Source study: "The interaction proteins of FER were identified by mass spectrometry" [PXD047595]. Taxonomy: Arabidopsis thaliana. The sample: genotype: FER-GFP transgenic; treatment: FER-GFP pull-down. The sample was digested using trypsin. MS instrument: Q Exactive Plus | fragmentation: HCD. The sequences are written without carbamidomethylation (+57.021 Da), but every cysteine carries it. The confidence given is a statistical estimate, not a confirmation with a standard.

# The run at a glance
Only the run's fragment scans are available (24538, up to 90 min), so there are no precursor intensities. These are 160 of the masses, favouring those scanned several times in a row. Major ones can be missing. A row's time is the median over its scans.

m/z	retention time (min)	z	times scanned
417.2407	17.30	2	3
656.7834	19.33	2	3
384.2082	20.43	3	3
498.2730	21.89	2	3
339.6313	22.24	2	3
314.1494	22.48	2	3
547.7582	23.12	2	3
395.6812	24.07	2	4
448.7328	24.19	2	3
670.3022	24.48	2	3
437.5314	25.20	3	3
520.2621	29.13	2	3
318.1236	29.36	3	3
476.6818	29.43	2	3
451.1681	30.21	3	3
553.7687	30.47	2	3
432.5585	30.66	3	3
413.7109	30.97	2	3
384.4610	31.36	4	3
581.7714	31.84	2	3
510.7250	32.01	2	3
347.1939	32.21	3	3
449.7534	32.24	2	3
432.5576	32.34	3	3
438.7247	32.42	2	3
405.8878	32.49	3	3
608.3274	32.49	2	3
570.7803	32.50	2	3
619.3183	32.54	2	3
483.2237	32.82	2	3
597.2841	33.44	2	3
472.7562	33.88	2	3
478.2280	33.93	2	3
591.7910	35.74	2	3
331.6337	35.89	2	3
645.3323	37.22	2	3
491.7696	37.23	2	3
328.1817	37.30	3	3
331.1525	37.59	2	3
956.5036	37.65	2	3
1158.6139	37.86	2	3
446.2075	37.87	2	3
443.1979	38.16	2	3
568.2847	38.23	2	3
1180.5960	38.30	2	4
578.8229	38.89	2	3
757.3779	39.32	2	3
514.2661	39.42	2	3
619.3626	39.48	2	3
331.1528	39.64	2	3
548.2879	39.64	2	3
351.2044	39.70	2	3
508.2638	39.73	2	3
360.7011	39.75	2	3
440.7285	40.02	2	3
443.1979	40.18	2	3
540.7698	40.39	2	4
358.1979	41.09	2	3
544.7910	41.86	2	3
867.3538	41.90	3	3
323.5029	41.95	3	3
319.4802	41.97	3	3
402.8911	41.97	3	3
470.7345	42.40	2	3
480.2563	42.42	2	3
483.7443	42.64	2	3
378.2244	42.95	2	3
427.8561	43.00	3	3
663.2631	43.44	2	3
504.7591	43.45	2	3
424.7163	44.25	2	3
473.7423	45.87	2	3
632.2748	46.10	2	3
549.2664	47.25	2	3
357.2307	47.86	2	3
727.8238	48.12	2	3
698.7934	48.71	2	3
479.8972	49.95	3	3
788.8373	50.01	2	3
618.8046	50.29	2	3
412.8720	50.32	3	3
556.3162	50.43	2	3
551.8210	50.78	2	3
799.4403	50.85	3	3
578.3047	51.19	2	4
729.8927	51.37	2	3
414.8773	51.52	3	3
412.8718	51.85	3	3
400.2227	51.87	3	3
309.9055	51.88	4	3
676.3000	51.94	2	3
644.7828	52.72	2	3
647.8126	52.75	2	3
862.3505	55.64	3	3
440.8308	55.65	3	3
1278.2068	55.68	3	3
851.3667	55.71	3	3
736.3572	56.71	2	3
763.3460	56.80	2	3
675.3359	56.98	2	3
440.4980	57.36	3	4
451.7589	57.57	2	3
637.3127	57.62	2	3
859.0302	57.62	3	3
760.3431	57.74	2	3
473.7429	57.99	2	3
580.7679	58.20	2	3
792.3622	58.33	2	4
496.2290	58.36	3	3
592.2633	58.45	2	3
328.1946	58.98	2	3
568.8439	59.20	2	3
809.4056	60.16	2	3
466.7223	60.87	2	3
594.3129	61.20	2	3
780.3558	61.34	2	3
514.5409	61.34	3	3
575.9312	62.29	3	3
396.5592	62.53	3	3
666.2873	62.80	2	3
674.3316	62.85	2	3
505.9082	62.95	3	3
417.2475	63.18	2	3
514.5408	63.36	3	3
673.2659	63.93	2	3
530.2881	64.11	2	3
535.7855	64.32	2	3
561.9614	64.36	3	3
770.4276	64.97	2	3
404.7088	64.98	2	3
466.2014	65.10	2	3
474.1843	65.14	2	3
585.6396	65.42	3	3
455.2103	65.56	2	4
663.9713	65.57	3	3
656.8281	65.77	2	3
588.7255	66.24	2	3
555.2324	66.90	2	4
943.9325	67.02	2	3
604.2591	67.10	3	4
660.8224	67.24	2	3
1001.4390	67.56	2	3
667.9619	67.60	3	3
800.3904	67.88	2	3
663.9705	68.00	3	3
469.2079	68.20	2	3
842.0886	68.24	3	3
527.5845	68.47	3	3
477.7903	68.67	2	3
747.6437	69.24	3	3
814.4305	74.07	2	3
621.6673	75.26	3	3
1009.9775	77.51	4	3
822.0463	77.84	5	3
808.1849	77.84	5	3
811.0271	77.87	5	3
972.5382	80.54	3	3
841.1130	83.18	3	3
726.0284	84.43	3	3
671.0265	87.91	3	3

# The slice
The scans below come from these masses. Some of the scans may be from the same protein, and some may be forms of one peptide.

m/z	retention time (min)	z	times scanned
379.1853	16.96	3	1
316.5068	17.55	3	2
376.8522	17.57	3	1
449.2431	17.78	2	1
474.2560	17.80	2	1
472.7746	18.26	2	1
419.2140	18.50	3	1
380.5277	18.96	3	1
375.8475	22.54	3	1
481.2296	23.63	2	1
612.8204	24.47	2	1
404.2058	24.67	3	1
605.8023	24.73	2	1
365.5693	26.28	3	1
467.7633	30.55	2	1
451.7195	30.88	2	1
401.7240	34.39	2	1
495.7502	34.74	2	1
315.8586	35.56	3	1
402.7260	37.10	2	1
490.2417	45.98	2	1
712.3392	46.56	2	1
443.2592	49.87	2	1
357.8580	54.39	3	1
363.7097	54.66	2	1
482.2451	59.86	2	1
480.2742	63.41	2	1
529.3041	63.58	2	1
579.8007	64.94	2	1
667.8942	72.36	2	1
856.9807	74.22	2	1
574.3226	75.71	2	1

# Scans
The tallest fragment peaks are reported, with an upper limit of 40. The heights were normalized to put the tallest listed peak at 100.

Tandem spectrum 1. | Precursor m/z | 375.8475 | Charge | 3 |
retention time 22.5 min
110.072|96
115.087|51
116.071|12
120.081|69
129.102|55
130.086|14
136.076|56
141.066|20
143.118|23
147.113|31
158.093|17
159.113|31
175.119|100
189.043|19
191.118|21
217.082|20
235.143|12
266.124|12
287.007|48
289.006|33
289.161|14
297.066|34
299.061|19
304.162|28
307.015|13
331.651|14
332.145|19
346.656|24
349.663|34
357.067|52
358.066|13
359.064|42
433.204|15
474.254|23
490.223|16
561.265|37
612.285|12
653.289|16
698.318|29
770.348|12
Putative peptide: AADGLHQEER 99%
Protein: hypothetical protein (AT9943_LOCUS10474, A0A7G2EK93)
Fragment annotation: 175.119 = y1+; 304.162 = y2+; 433.204 = y3+; 561.265 = y4+; 698.318 = y5+; 349.663 = y5++; 158.093 = y1-NH3+; 115.087 = a2+; 110.072 = imm H

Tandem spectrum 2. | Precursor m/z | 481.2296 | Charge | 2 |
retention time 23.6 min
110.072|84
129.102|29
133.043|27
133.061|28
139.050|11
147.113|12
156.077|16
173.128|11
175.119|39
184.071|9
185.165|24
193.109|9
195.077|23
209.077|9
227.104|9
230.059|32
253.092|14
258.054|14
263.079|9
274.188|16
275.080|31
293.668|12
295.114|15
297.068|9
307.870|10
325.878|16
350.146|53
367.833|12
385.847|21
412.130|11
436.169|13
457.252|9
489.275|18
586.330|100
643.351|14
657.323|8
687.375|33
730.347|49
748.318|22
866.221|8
Putative peptide: CNTPSQVR 99%
Protein: Malate dehydrogenase, chloroplastic (At3g47520, Q9SN86)
Fragment annotation: 175.119 = y1+; 274.188 = y2+; 489.275 = y4+; 586.330 = y5+; 293.668 = y5++; 687.375 = y6+; 275.080 = b2+; 258.054 = b2-NH3+; 133.043 = a1+

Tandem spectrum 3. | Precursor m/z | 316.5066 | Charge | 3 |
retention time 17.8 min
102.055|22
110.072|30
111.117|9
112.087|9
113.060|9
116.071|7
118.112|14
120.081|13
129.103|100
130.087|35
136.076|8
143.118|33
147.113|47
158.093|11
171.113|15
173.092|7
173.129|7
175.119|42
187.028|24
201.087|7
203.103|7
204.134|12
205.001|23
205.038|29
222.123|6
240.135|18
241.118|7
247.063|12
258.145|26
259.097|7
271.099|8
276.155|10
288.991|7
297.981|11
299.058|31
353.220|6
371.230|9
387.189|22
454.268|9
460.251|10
Putative peptide: KELTAEEK 98%
Protein: RGG repeats nuclear RNA binding protein C (RGGC, Q9LVT8)
Fragment annotation: 147.113 = y1+; 276.155 = y2+; 203.103 = y3++; 258.145 = b2+; 371.230 = b3+; 129.103 = y1-H2O+; 130.087 = y1-NH3+; 387.189 = y3-H2O+; 240.135 = b2-H2O+; 241.118 = b2-NH3+; 353.220 = b3-H2O+; 454.268 = b4-H2O+; 102.055 = imm E

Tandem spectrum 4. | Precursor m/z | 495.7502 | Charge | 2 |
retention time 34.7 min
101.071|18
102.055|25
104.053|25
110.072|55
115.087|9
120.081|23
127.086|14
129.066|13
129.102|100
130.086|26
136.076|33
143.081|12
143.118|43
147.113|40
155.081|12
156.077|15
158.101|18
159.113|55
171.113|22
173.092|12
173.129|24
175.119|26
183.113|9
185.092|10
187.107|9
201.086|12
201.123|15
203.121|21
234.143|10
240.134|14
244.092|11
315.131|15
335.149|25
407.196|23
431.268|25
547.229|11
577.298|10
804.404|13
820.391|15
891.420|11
Putative peptide: VAGGEAVMEK 99%
Protein: DJ-1 protein homolog E (DJ1E, Q9ZV19)
Fragment annotation: 147.113 = y1+; 407.196 = y3+; 577.298 = y5+; 820.391 = y8+; 891.420 = y9+; 171.113 = b2+; 129.102 = y1-H2O+; 130.086 = y1-NH3+; 143.118 = a2+; 244.092 = int GGE; 315.131 = int AGGE; 102.055 = imm E; 104.053 = imm M

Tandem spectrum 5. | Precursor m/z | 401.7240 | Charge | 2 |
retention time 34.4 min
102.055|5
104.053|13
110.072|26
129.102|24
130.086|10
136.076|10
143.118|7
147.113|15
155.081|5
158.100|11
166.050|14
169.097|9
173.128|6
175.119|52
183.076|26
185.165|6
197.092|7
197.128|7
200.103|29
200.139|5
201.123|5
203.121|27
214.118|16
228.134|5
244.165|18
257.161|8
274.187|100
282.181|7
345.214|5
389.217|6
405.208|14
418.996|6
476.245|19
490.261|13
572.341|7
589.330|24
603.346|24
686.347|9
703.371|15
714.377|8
Putative peptide: VNLATER 99%
Protein: Glycine-rich RNA-binding protein 4, mitochondrial (RBG4, Q9LIS2)
Fragment annotation: 175.119 = y1+; 405.208 = y3+; 476.245 = y4+; 589.330 = y5+; 703.371 = y6+; 214.118 = b2+; 686.347 = y6-NH3+; 197.092 = b2-NH3+; 102.055 = imm E

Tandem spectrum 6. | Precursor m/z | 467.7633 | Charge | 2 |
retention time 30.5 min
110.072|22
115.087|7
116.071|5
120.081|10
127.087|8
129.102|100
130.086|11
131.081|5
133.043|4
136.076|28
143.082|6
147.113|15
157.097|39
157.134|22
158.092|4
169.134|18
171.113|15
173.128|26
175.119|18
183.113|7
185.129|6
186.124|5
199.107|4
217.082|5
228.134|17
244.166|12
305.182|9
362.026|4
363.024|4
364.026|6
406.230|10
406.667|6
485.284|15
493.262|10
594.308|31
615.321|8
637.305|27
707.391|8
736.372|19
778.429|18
Putative peptide: GVAITSTGTK 99%
Protein: Mitochondrial outer membrane protein porin 1 (VDAC1, Q9SRH5)
Fragment annotation: 147.113 = y1+; 305.182 = y3+; 406.230 = y4+; 493.262 = y5+; 594.308 = y6+; 707.391 = y7+; 778.429 = y8+; 157.097 = b2+; 228.134 = b3+; 130.086 = y1-NH3+; 129.102 = a2+; 157.134 = int AI-CO; 171.113 = int VA; 185.129 = int AI

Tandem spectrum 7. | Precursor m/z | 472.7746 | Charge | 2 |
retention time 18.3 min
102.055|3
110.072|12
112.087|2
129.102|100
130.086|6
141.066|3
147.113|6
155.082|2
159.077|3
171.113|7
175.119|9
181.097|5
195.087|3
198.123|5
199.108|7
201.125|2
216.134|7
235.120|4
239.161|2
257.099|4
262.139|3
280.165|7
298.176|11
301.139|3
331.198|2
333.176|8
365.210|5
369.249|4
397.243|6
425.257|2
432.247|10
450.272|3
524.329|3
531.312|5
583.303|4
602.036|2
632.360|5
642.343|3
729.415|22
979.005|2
Putative peptide: SKPTVVADK 99%
Protein: Dihydrolipoyllysine-residue acetyltransferase component 4 of pyruvate dehydrogenase complex, chloroplastic (LTA2, Q9SQI8)
Fragment annotation: 147.113 = y1+; 262.139 = y2+; 333.176 = y3+; 432.247 = y4+; 531.312 = y5+; 632.360 = y6+; 729.415 = y7+; 365.210 = y7++; 216.134 = b2+; 129.102 = y1-H2O+; 130.086 = y1-NH3+; 198.123 = b2-H2O+; 199.108 = b2-NH3+; 298.176 = b6-NH3++; 397.243 = int PTVV

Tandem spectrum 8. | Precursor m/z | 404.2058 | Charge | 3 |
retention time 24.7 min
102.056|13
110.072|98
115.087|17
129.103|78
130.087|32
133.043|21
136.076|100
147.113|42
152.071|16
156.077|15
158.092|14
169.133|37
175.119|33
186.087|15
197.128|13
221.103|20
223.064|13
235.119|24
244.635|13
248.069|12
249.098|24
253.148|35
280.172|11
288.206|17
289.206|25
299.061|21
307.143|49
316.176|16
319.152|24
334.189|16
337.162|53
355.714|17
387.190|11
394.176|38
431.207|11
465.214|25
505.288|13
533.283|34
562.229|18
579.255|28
Putative peptide: AQHPVVNASCK 99%
Protein: Dihydrolipoyllysine-residue acetyltransferase component 4 of pyruvate dehydrogenase complex, chloroplastic (LTA2, Q9SQI8)
Fragment annotation: 147.113 = y1+; 307.143 = y2+; 394.176 = y3+; 465.214 = y4+; 579.255 = y5+; 337.162 = b3+; 533.283 = b5+; 129.103 = y1-H2O+; 130.087 = y1-NH3+; 562.229 = y5-NH3+; 319.152 = b3-H2O+; 505.288 = a5+; 334.189 = int HPV; 110.072 = imm H; 133.043 = imm C(cam)

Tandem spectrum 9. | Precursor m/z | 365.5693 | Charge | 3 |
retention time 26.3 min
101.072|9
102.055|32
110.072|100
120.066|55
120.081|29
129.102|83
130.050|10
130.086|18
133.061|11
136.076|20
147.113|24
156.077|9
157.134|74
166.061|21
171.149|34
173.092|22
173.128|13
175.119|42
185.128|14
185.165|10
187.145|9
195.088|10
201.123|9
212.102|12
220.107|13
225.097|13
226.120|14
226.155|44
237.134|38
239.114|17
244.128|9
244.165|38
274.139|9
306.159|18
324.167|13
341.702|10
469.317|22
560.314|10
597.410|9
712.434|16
Putative peptide: AIVVDKPKPK 99%
Protein: Chaperonin 60 subunit alpha 1, chloroplastic (CPN60A1, P21238)
Fragment annotation: 147.113 = y1+; 244.165 = y2+; 469.317 = y4+; 597.410 = y5+; 712.434 = y6+; 185.128 = b2+; 129.102 = y1-H2O+; 130.086 = y1-NH3+; 226.155 = y2-H2O+; 157.134 = a2+

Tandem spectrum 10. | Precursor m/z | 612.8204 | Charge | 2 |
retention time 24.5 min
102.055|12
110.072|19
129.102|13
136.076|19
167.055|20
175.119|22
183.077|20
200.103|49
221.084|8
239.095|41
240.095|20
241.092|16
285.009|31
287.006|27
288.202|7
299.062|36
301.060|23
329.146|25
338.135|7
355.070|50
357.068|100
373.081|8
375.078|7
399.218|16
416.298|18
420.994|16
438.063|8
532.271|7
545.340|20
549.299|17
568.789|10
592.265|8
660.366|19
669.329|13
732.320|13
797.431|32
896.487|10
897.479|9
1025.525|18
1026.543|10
Putative peptide: AQEVHDELRK 99%
Protein: Triosephosphate isomerase, cytosolic (CTIMC, P48491)
Fragment annotation: 416.298 = y3+; 545.340 = y4+; 660.366 = y5+; 797.431 = y6+; 399.218 = y6++; 896.487 = y7+; 1025.525 = y8+; 200.103 = b2+; 329.146 = b3+; 129.102 = y1-H2O+; 568.789 = y9-NH3++; 183.077 = b2-NH3+; 102.055 = imm E; 110.072 = imm H

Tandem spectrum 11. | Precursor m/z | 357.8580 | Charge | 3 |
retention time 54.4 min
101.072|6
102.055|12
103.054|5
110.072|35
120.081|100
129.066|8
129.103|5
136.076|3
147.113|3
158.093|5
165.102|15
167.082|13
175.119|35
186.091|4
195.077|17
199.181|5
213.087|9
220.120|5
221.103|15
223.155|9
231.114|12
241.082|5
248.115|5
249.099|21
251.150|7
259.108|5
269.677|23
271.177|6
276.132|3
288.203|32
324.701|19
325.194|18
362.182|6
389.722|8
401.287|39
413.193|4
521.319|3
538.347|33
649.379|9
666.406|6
Putative peptide: EEFQHILR 99%
Protein: Small ribosomal subunit protein uS13z/uS13y/uS13x (RPS18A, P34788)
Fragment annotation: 175.119 = y1+; 288.203 = y2+; 401.287 = y3+; 538.347 = y4+; 269.677 = y4++; 666.406 = y5+; 158.093 = y1-NH3+; 271.177 = y2-NH3+; 521.319 = y4-NH3+; 649.379 = y5-NH3+; 325.194 = y5-NH3++; 241.082 = b2-H2O+; 102.055 = a1+; 223.155 = int HI-CO; 251.150 = int HI; 276.132 = int FQ; 413.193 = int FQH; 101.072 = imm Q; 110.072 = imm H; 120.081 = imm F

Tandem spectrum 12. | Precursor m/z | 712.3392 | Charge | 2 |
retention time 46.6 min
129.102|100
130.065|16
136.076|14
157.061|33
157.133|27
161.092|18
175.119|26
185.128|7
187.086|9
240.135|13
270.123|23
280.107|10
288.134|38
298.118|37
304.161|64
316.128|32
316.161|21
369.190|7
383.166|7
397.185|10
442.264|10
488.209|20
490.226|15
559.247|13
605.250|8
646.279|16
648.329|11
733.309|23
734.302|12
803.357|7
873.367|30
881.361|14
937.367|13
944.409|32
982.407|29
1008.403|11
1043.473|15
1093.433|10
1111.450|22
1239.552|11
Putative peptide: AIKETFEDADER 99%
Protein: Chaperonin 60 subunit alpha 1, chloroplastic (CPN60A1, P21238)
Fragment annotation: 175.119 = y1+; 304.161 = y2+; 490.226 = y4+; 605.250 = y5+; 734.302 = y6+; 881.361 = y7+; 982.407 = y8+; 1111.450 = y9+; 1239.552 = y10+; 185.128 = b2+; 442.264 = b4+; 1093.433 = y9-H2O+; 157.133 = a2+

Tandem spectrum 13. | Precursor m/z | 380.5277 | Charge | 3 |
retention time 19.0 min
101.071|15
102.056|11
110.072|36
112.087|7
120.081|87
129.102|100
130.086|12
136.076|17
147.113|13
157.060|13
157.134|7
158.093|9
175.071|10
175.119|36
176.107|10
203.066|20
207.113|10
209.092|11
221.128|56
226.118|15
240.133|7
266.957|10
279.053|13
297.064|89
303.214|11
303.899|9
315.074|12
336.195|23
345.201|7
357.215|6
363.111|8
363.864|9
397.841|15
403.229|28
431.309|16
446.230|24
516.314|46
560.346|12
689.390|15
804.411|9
Putative peptide: TFSDEEKRK 99%
Protein: Patellin-3 (PATL3, Q56Z59)
Fragment annotation: 147.113 = y1+; 303.214 = y2+; 431.309 = y3+; 560.346 = y4+; 689.390 = y5+; 345.201 = y5++; 804.411 = y6+; 446.230 = y7++; 129.102 = y1-H2O+; 130.086 = y1-NH3+; 336.195 = y5-H2O++; 221.128 = a2+; 102.056 = imm E; 112.087 = imm R-NH3; 120.081 = imm F

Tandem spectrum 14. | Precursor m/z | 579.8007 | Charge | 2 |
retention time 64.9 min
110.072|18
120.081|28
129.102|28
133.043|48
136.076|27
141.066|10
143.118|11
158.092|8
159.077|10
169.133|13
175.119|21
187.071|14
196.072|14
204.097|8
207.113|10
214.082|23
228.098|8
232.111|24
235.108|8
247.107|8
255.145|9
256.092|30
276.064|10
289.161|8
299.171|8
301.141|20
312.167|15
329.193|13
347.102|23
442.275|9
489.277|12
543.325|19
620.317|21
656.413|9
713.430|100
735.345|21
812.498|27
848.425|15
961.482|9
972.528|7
Putative peptide: ADCVGLTLGPR 99%
Protein: Chaperonin 60 subunit alpha 1, chloroplastic (CPN60A1, P21238)
Fragment annotation: 175.119 = y1+; 329.193 = y3+; 442.275 = y4+; 543.325 = y5+; 656.413 = y6+; 713.430 = y7+; 812.498 = y8+; 972.528 = y9+; 187.071 = b2+; 347.102 = b3+; 158.092 = y1-NH3+; 255.145 = y2-NH3+; 312.167 = y3-NH3+; 159.077 = a2+; 133.043 = imm C(cam)

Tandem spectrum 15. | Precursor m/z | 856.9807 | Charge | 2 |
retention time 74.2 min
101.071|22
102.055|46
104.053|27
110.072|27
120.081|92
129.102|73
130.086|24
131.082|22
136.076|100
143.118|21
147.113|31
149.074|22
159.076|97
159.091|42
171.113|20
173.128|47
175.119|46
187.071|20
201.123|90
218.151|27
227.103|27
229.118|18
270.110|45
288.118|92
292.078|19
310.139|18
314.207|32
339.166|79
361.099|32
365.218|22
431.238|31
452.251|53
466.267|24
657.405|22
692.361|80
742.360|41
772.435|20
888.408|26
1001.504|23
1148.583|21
Putative peptide: SLLVENATIDQLGIAR 70%; alternatively none of these 30%
Protein: Chaperonin 60 subunit alpha 1, chloroplastic (CPN60A1, P21238), if the peptide is right
Fragment annotation: 175.119 = y1+; 657.405 = y6+; 772.435 = y7+; 201.123 = b2+; 314.207 = b3+; 173.128 = a2+; 101.071 = imm Q; 102.055 = imm E

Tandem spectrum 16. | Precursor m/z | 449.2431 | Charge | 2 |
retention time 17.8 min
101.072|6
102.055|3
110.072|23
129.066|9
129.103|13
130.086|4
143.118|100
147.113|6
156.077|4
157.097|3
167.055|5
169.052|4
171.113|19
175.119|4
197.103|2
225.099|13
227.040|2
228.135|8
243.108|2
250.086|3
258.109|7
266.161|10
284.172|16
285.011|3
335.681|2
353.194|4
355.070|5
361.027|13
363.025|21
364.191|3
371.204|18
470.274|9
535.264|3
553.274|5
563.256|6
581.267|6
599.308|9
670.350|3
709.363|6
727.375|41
Putative peptide: AVGAEVSHK 99%
Protein: Mitochondrial outer membrane protein porin 1 (VDAC1, Q9SRH5)
Fragment annotation: 147.113 = y1+; 284.172 = y2+; 371.204 = y3+; 470.274 = y4+; 670.350 = y6+; 335.681 = y6++; 727.375 = y7+; 364.191 = y7++; 171.113 = b2+; 228.135 = b3+; 129.103 = y1-H2O+; 130.086 = y1-NH3+; 266.161 = y2-H2O+; 353.194 = y3-H2O+; 709.363 = y7-H2O+; 143.118 = a2+; 101.072 = int GA-CO; 129.066 = int GA; 157.097 = int VG; 197.103 = int SH-CO; 225.099 = int SH; 258.109 = int GAE; 102.055 = imm E; 110.072 = imm H

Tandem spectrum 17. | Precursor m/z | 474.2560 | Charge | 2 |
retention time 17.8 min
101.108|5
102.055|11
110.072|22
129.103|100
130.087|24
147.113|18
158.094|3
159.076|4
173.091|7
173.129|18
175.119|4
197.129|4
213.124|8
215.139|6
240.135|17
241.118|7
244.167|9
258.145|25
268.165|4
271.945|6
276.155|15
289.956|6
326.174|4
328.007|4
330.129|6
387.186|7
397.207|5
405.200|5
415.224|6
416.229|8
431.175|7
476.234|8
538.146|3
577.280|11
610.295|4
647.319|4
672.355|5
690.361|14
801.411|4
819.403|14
The same neutral mass as scan 3, at another charge and at about the same time. The peaks in common include scan 3's b2+, y1+ and y2+.
Putative peptide: KELTAEEK 99%
Protein: RGG repeats nuclear RNA binding protein C (RGGC, Q9LVT8)
Fragment annotation: 147.113 = y1+; 276.155 = y2+; 405.200 = y3+; 476.234 = y4+; 577.280 = y5+; 690.361 = y6+; 819.403 = y7+; 258.145 = b2+; 672.355 = b6+; 129.103 = y1-H2O+; 130.087 = y1-NH3+; 387.186 = y3-H2O+; 240.135 = b2-H2O+; 241.118 = b2-NH3+; 101.108 = a1+; 173.091 = int TA; 197.129 = int LT-H2O; 215.139 = int LT; 330.129 = int AEE; 431.175 = int TAEE; 102.055 = imm E

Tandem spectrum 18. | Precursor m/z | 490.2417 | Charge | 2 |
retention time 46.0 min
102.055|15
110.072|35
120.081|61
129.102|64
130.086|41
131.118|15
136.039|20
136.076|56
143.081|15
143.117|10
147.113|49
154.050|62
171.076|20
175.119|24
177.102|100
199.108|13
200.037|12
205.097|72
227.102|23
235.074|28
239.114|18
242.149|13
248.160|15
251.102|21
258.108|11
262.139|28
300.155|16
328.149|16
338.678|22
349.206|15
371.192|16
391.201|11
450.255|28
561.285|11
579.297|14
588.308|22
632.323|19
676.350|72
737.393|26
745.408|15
Putative peptide: SM[Oxidation]IADAIDK 99%
Protein: Chaperonin 60 subunit alpha 1, chloroplastic (CPN60A1, P21238)
Fragment annotation: 147.113 = y1+; 262.139 = y2+; 561.285 = y5+; 632.323 = y6+; 745.408 = y7+; 235.074 = b2+; 129.102 = y1-H2O+; 130.086 = y1-NH3+; 171.076 = b2-CH4SO+

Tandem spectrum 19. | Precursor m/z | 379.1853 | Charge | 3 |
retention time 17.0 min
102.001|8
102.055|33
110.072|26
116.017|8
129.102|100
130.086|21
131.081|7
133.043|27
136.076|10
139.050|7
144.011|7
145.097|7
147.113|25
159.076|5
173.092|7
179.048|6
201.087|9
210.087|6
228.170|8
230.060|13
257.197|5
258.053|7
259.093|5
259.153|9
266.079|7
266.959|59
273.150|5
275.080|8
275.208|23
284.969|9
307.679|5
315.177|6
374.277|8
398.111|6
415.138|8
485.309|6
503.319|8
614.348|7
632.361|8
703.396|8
Putative peptide: CNGTAEEVKK 99%
Protein: Triosephosphate isomerase, cytosolic (CTIMC, P48491)
Fragment annotation: 147.113 = y1+; 275.208 = y2+; 374.277 = y3+; 503.319 = y4+; 632.361 = y5+; 703.396 = y6+; 275.080 = b2+; 129.102 = y1-H2O+; 130.086 = y1-NH3+; 257.197 = y2-H2O+; 485.309 = y4-H2O+; 614.348 = y5-H2O+; 307.679 = y5-H2O++; 258.053 = b2-NH3+; 415.138 = b4-H2O+; 133.043 = a1+; 102.055 = imm E

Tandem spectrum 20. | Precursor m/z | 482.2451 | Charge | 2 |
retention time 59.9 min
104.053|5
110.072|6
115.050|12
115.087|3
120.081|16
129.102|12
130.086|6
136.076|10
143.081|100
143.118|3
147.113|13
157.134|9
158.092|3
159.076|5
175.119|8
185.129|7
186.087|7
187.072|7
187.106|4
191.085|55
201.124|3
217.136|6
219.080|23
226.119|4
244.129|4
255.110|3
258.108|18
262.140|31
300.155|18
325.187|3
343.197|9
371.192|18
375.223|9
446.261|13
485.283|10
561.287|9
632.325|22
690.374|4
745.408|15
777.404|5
Relative to scan 18, this peptide measures about 15.99 Da lighter. The peaks in common include scan 18's y1+, y2+, y5+, y6+ and y7+. Moved by the same mass: that scan's b2+ to 219.080.
Putative peptide: SMIADAIDK 99%
Protein: Chaperonin 60 subunit alpha 1, chloroplastic (CPN60A1, P21238)
Fragment annotation: 147.113 = y1+; 262.140 = y2+; 375.223 = y3+; 446.261 = y4+; 561.287 = y5+; 632.325 = y6+; 745.408 = y7+; 219.080 = b2+; 129.102 = y1-H2O+; 130.086 = y1-NH3+; 244.129 = y2-H2O+; 191.085 = a2+; 258.108 = int ADA; 300.155 = int IAD; 371.192 = int IADA; 104.053 = imm M

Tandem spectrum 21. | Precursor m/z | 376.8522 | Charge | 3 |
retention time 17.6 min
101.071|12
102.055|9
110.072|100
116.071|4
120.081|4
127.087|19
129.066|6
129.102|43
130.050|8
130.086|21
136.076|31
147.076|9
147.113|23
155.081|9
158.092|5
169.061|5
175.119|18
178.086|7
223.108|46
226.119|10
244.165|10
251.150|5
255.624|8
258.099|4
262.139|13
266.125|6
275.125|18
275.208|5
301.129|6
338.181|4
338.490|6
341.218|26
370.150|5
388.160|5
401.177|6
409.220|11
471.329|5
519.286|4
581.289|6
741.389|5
Putative peptide: SYHHQTIDK 90%
Protein: hypothetical protein (AT9943_LOCUS2622, A0A7G2E052)
Fragment annotation: 147.113 = y1+; 262.139 = y2+; 741.389 = y6+; 388.160 = b3+; 129.102 = y1-H2O+; 130.086 = y1-NH3+; 370.150 = b3-H2O+; 223.108 = a2+; 266.125 = int HQ; 275.125 = int HH; 301.129 = int YH; 101.071 = imm Q; 110.072 = imm H; 136.076 = imm Y

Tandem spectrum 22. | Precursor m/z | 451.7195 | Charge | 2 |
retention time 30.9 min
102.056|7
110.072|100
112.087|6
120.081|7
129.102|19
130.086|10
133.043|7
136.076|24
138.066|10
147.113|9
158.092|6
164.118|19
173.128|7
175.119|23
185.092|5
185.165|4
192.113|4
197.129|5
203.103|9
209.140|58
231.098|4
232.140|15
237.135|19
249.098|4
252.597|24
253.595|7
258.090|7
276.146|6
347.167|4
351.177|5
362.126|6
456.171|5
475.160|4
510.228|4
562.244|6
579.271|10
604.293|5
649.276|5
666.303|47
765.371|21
Putative peptide: HVSPCFR 98%
Protein: Small ribosomal subunit protein uS17z (RPS11A, P16181) (or a close relative)
Fragment annotation: 175.119 = y1+; 579.271 = y4+; 666.303 = y5+; 765.371 = y6+; 237.135 = b2+; 158.092 = y1-NH3+; 562.244 = y4-NH3+; 649.276 = y5-NH3+; 209.140 = a2+; 185.092 = int SP; 258.090 = int PC; 110.072 = imm H; 112.087 = imm R-NH3; 120.081 = imm F; 133.043 = imm C(cam)

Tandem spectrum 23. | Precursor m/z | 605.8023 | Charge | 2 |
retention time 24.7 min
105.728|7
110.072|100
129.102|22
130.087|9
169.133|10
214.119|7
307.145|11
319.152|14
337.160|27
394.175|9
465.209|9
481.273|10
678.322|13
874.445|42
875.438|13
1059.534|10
The same neutral mass as scan 8, in a different charge state and at about the same time. The peaks in common include that scan's b3+, y2+, y3+ and y4+.
Putative peptide: AQHPVVNASCK 99%
Protein: Dihydrolipoyllysine-residue acetyltransferase component 4 of pyruvate dehydrogenase complex, chloroplastic (LTA2, Q9SQI8)
Fragment annotation: 307.145 = y2+; 394.175 = y3+; 465.209 = y4+; 678.322 = y6+; 874.445 = y8+; 337.160 = b3+; 129.102 = y1-H2O+; 130.087 = y1-NH3+; 319.152 = b3-H2O+; 214.119 = int VN; 481.273 = int PVVNA; 110.072 = imm H

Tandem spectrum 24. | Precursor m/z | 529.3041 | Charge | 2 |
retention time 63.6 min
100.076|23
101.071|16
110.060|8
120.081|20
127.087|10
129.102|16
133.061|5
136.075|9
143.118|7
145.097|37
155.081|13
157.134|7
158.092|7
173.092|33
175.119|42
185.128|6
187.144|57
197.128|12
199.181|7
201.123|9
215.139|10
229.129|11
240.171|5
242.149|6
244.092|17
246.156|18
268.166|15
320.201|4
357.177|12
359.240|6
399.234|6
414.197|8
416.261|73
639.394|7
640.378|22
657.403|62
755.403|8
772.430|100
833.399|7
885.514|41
Putative peptide: ATIDQLGIAR 99%
Protein: Chaperonin 60 subunit alpha 1, chloroplastic (CPN60A1, P21238)
Fragment annotation: 175.119 = y1+; 246.156 = y2+; 359.240 = y3+; 416.261 = y4+; 657.403 = y6+; 772.430 = y7+; 885.514 = y8+; 173.092 = b2+; 158.092 = y1-NH3+; 229.129 = y2-NH3+; 399.234 = y4-NH3+; 640.378 = y6-NH3+; 755.403 = y7-NH3+; 155.081 = b2-H2O+; 268.166 = b3-H2O+; 145.097 = a2+; 157.134 = int IA-CO; 185.128 = int IA; 187.144 = int TI-CO; 197.128 = int TI-H2O; 215.139 = int TI; 242.149 = int QL; 244.092 = int DQ; 357.177 = int IDQ; 414.197 = int DQLG; 101.071 = imm Q

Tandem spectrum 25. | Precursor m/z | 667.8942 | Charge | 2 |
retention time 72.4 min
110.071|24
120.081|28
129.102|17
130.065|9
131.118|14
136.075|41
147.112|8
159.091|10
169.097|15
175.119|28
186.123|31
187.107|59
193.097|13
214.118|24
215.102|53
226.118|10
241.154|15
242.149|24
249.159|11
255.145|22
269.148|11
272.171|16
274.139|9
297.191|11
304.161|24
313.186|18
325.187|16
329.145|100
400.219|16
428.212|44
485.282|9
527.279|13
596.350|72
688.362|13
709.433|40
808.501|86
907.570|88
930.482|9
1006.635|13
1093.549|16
Putative peptide: DVNVVVIPAGVPR 99%
Protein: Malate dehydrogenase, chloroplastic (At3g47520, Q9SN86)
Fragment annotation: 175.119 = y1+; 272.171 = y2+; 596.350 = y6+; 709.433 = y7+; 808.501 = y8+; 907.570 = y9+; 1006.635 = y10+; 215.102 = b2+; 329.145 = b3+; 428.212 = b4+; 527.279 = b5+; 255.145 = y2-NH3+; 187.107 = a2+; 400.219 = a4+; 169.097 = int PA; 186.123 = int VN-CO; 214.118 = int VN; 226.118 = int PAG; 313.186 = int VNV; 325.187 = int PAGV

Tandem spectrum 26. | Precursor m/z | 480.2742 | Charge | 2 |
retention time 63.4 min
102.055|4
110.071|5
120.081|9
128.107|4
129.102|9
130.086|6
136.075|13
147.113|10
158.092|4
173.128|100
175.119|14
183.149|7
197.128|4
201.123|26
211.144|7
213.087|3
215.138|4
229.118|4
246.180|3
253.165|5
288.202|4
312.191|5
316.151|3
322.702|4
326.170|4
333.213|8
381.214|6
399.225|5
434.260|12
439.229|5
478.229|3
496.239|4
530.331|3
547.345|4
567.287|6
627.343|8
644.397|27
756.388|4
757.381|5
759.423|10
Putative peptide: SLDPLTSVK 99%
Protein: Mitochondrial outer membrane protein porin 1 (VDAC1, Q9SRH5)
Fragment annotation: 147.113 = y1+; 246.180 = y2+; 333.213 = y3+; 434.260 = y4+; 547.345 = y5+; 644.397 = y6+; 322.702 = y6++; 759.423 = y7+; 201.123 = b2+; 316.151 = b3+; 129.102 = y1-H2O+; 130.086 = y1-NH3+; 173.128 = a2+; 183.149 = int PL-CO; 197.128 = int LT-H2O; 211.144 = int PL; 213.087 = int DP; 215.138 = int LT; 229.118 = int LD; 312.191 = int PLT; 326.170 = int LDP; 399.225 = int PLTS

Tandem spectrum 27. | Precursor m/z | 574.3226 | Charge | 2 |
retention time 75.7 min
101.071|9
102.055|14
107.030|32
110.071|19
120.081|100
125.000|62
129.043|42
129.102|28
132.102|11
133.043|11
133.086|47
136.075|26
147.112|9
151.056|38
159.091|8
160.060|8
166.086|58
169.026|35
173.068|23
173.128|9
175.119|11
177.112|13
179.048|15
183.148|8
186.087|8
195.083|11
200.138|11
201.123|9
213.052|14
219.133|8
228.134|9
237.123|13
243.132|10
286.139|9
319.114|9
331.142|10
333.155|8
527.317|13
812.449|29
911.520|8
Putative peptide: KGDLLLGDVAF 80%; alternatively none of these 20%
Protein: Mitochondrial outer membrane protein porin 1 (VDAC1, Q9SRH5), if the peptide is right
Fragment annotation: 166.086 = y1+; 237.123 = y2+; 527.317 = b5+; 812.449 = b8+; 911.520 = b9+; 286.139 = int GDL; 120.081 = imm F

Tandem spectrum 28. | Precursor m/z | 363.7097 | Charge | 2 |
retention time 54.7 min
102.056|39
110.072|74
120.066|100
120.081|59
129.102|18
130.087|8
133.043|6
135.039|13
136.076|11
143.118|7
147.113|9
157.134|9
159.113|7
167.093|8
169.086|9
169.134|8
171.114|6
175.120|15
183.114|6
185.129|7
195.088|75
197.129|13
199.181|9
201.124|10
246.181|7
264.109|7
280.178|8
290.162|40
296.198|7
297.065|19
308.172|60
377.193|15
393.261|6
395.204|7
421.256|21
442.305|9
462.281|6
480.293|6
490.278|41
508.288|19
Putative peptide: HGLLSVT 98%
Protein: Chaperonin 60 subunit alpha 1, chloroplastic (CPN60A1, P21238)
Fragment annotation: 120.066 = y1+; 195.088 = b2+; 308.172 = b3+; 421.256 = b4+; 508.288 = b5+; 102.056 = y1-H2O+; 201.124 = y2-H2O+; 290.162 = b3-H2O+; 490.278 = b5-H2O+; 167.093 = a2+; 280.178 = a3+; 393.261 = a4+; 480.293 = a5+; 143.118 = int GL-CO; 171.114 = int GL; 110.072 = imm H

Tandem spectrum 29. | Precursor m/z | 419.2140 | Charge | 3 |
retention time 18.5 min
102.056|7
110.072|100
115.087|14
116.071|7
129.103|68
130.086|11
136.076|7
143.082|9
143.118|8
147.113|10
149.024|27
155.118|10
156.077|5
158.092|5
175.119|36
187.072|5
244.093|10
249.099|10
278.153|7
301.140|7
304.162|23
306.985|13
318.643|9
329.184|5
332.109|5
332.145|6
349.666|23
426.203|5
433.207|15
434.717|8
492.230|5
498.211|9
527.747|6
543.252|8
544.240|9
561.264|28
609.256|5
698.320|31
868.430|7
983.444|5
Putative peptide: KAADGLHQEER with an M+2 precursor 99%
Protein: hypothetical protein (AT9943_LOCUS10474, A0A7G2EK93)
Fragment annotation: 175.119 = y1+; 304.162 = y2+; 433.207 = y3+; 561.264 = y4+; 698.320 = y5+; 349.666 = y5++; 868.430 = y7+; 434.717 = y7++; 983.444 = y8+; 492.230 = y8++; 527.747 = y9++; 158.092 = y1-NH3+; 543.252 = y4-H2O+; 544.240 = y4-NH3+; 426.203 = b5-NH3+; 115.087 = int AA-CO; 143.082 = int AA; 187.072 = int AD; 244.093 = int ADG; 102.056 = imm E; 110.072 = imm H

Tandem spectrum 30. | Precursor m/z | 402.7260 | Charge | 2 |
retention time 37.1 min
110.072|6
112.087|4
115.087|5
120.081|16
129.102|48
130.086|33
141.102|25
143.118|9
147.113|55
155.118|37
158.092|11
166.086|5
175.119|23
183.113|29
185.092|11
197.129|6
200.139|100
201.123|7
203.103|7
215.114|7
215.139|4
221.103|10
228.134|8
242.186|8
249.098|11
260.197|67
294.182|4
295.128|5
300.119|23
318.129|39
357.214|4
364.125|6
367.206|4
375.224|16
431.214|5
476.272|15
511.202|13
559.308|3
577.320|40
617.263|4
Putative peptide: NITTDLK 99%
Protein: Mitochondrial outer membrane protein porin 1 (VDAC1, Q9SRH5)
Fragment annotation: 147.113 = y1+; 260.197 = y2+; 375.224 = y3+; 476.272 = y4+; 577.320 = y5+; 228.134 = b2+; 129.102 = y1-H2O+; 130.086 = y1-NH3+; 242.186 = y2-H2O+; 357.214 = y3-H2O+; 559.308 = y5-H2O+; 200.139 = a2+; 185.092 = int TT-H2O; 197.129 = int IT-H2O; 203.103 = int TT; 215.139 = int IT; 300.119 = int TTD-H2O; 318.129 = int TTD; 431.214 = int ITTD

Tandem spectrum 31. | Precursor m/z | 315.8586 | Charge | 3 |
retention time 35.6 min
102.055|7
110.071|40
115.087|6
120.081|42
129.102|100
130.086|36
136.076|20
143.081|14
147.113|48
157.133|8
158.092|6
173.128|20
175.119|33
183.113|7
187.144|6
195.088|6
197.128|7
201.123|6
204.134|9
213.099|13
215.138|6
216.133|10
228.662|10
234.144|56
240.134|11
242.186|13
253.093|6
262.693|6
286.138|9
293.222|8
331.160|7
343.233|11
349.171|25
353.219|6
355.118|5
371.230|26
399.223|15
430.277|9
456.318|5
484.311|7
Putative peptide: none found

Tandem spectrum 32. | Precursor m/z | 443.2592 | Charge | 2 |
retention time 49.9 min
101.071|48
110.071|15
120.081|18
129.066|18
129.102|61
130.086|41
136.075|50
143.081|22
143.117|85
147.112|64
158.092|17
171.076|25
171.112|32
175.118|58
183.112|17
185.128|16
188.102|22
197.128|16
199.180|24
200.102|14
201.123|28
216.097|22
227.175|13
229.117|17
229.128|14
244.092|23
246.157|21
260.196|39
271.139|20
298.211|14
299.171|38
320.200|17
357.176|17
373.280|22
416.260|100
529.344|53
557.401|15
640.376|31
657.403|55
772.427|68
Against scan 24, this peptide measures about 172.09 Da lighter. The peaks in common include scan 24's y1+, y2+, y4+, y6+ and y7+.
Putative peptide: IDQLGIAR 99%
Protein: Chaperonin 60 subunit alpha 1, chloroplastic (CPN60A1, P21238)
Fragment annotation: 175.118 = y1+; 246.157 = y2+; 416.260 = y4+; 529.344 = y5+; 657.403 = y6+; 772.427 = y7+; 229.117 = b2+; 357.176 = b3+; 158.092 = y1-NH3+; 229.128 = y2-NH3+; 201.123 = a2+; 299.171 = int QLG; 101.071 = imm Q

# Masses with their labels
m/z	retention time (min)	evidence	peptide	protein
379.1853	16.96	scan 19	CNGTAEEVKK	CTIMC
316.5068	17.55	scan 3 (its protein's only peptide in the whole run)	KELTAEEK	RGGC (rests on one peptide)
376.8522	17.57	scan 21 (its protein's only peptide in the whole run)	SYHHQTIDK	hypothetical protein (A0A7G2E052) (rests on one peptide)
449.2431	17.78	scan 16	AVGAEVSHK	VDAC1
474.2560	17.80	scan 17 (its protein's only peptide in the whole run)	KELTAEEK	RGGC (rests on one peptide)
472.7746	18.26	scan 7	SKPTVVADK	LTA2
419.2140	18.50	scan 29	KAADGLHQEER with an M+2 precursor	hypothetical protein (A0A7G2EK93)
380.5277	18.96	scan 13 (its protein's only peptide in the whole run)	TFSDEEKRK	PATL3 (rests on one peptide)
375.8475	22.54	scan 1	AADGLHQEER	hypothetical protein (A0A7G2EK93)
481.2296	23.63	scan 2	CNTPSQVR	At3g47520
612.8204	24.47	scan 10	AQEVHDELRK	CTIMC
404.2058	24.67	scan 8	AQHPVVNASCK	LTA2
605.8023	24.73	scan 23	AQHPVVNASCK	LTA2
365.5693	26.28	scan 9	AIVVDKPKPK	CPN60A1
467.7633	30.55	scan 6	GVAITSTGTK	VDAC1
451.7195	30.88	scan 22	HVSPCFR	RPS11A (or a close relative)
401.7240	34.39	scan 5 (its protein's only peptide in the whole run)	VNLATER	RBG4 (rests on one peptide)
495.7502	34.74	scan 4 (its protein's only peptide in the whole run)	VAGGEAVMEK	DJ1E (rests on one peptide)
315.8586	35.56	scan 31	unknown	-
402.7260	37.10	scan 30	NITTDLK	VDAC1
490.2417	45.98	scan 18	SM[Oxidation]IADAIDK	CPN60A1
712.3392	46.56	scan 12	AIKETFEDADER	CPN60A1
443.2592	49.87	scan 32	IDQLGIAR	CPN60A1
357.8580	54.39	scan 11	EEFQHILR	RPS18A
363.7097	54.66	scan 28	HGLLSVT	CPN60A1
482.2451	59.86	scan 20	SMIADAIDK	CPN60A1
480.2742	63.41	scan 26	SLDPLTSVK	VDAC1
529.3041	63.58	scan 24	ATIDQLGIAR	CPN60A1
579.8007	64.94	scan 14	ADCVGLTLGPR	CPN60A1
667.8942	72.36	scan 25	DVNVVVIPAGVPR	At3g47520
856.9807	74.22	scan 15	SLLVENATIDQLGIAR (uncertain)	CPN60A1, if the peptide is right
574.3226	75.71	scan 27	KGDLLLGDVAF (uncertain)	VDAC1, if the peptide is right

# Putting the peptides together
- Scans 1 and 29: 2 peptides of hypothetical protein (AT9943_LOCUS10474, A0A7G2EK93). These scans cover residues 433-443 of its 674 residues.
- Scans 2 and 25: 2 peptides of Malate dehydrogenase, chloroplastic (At3g47520, Q9SN86). These scans cover residues 129-136 and 150-162 of its 403 residues.
- Scans 6, 16, 26 and 30: 4 peptides of Mitochondrial outer membrane protein porin 1 (VDAC1, Q9SRH5). These scans cover residues 38-47, 64-70, 197-205 and 220-228 of its 276 residues. Scan 27 may belong here too.
- Scans 7, 8 and 23: 2 peptides of Dihydrolipoyllysine-residue acetyltransferase component 4 of pyruvate dehydrogenase complex, chloroplastic (LTA2, Q9SQI8). These scans cover residues 322-332 and 427-435 of its 480 residues.
- Scans 9, 12, 14, 18, 20, 24, 28 and 32: 7 peptides of Chaperonin 60 subunit alpha 1, chloroplastic (CPN60A1, P21238). These scans cover residues 69-79, 146-152, 204-212, 356-365, 472-483 and 565-574 of its 586 residues. Scan 15 may belong here too.
- Scans 10 and 19: 2 peptides of Triosephosphate isomerase, cytosolic (CTIMC, P48491). These scans cover residues 13-22 and 182-191 of its 254 residues.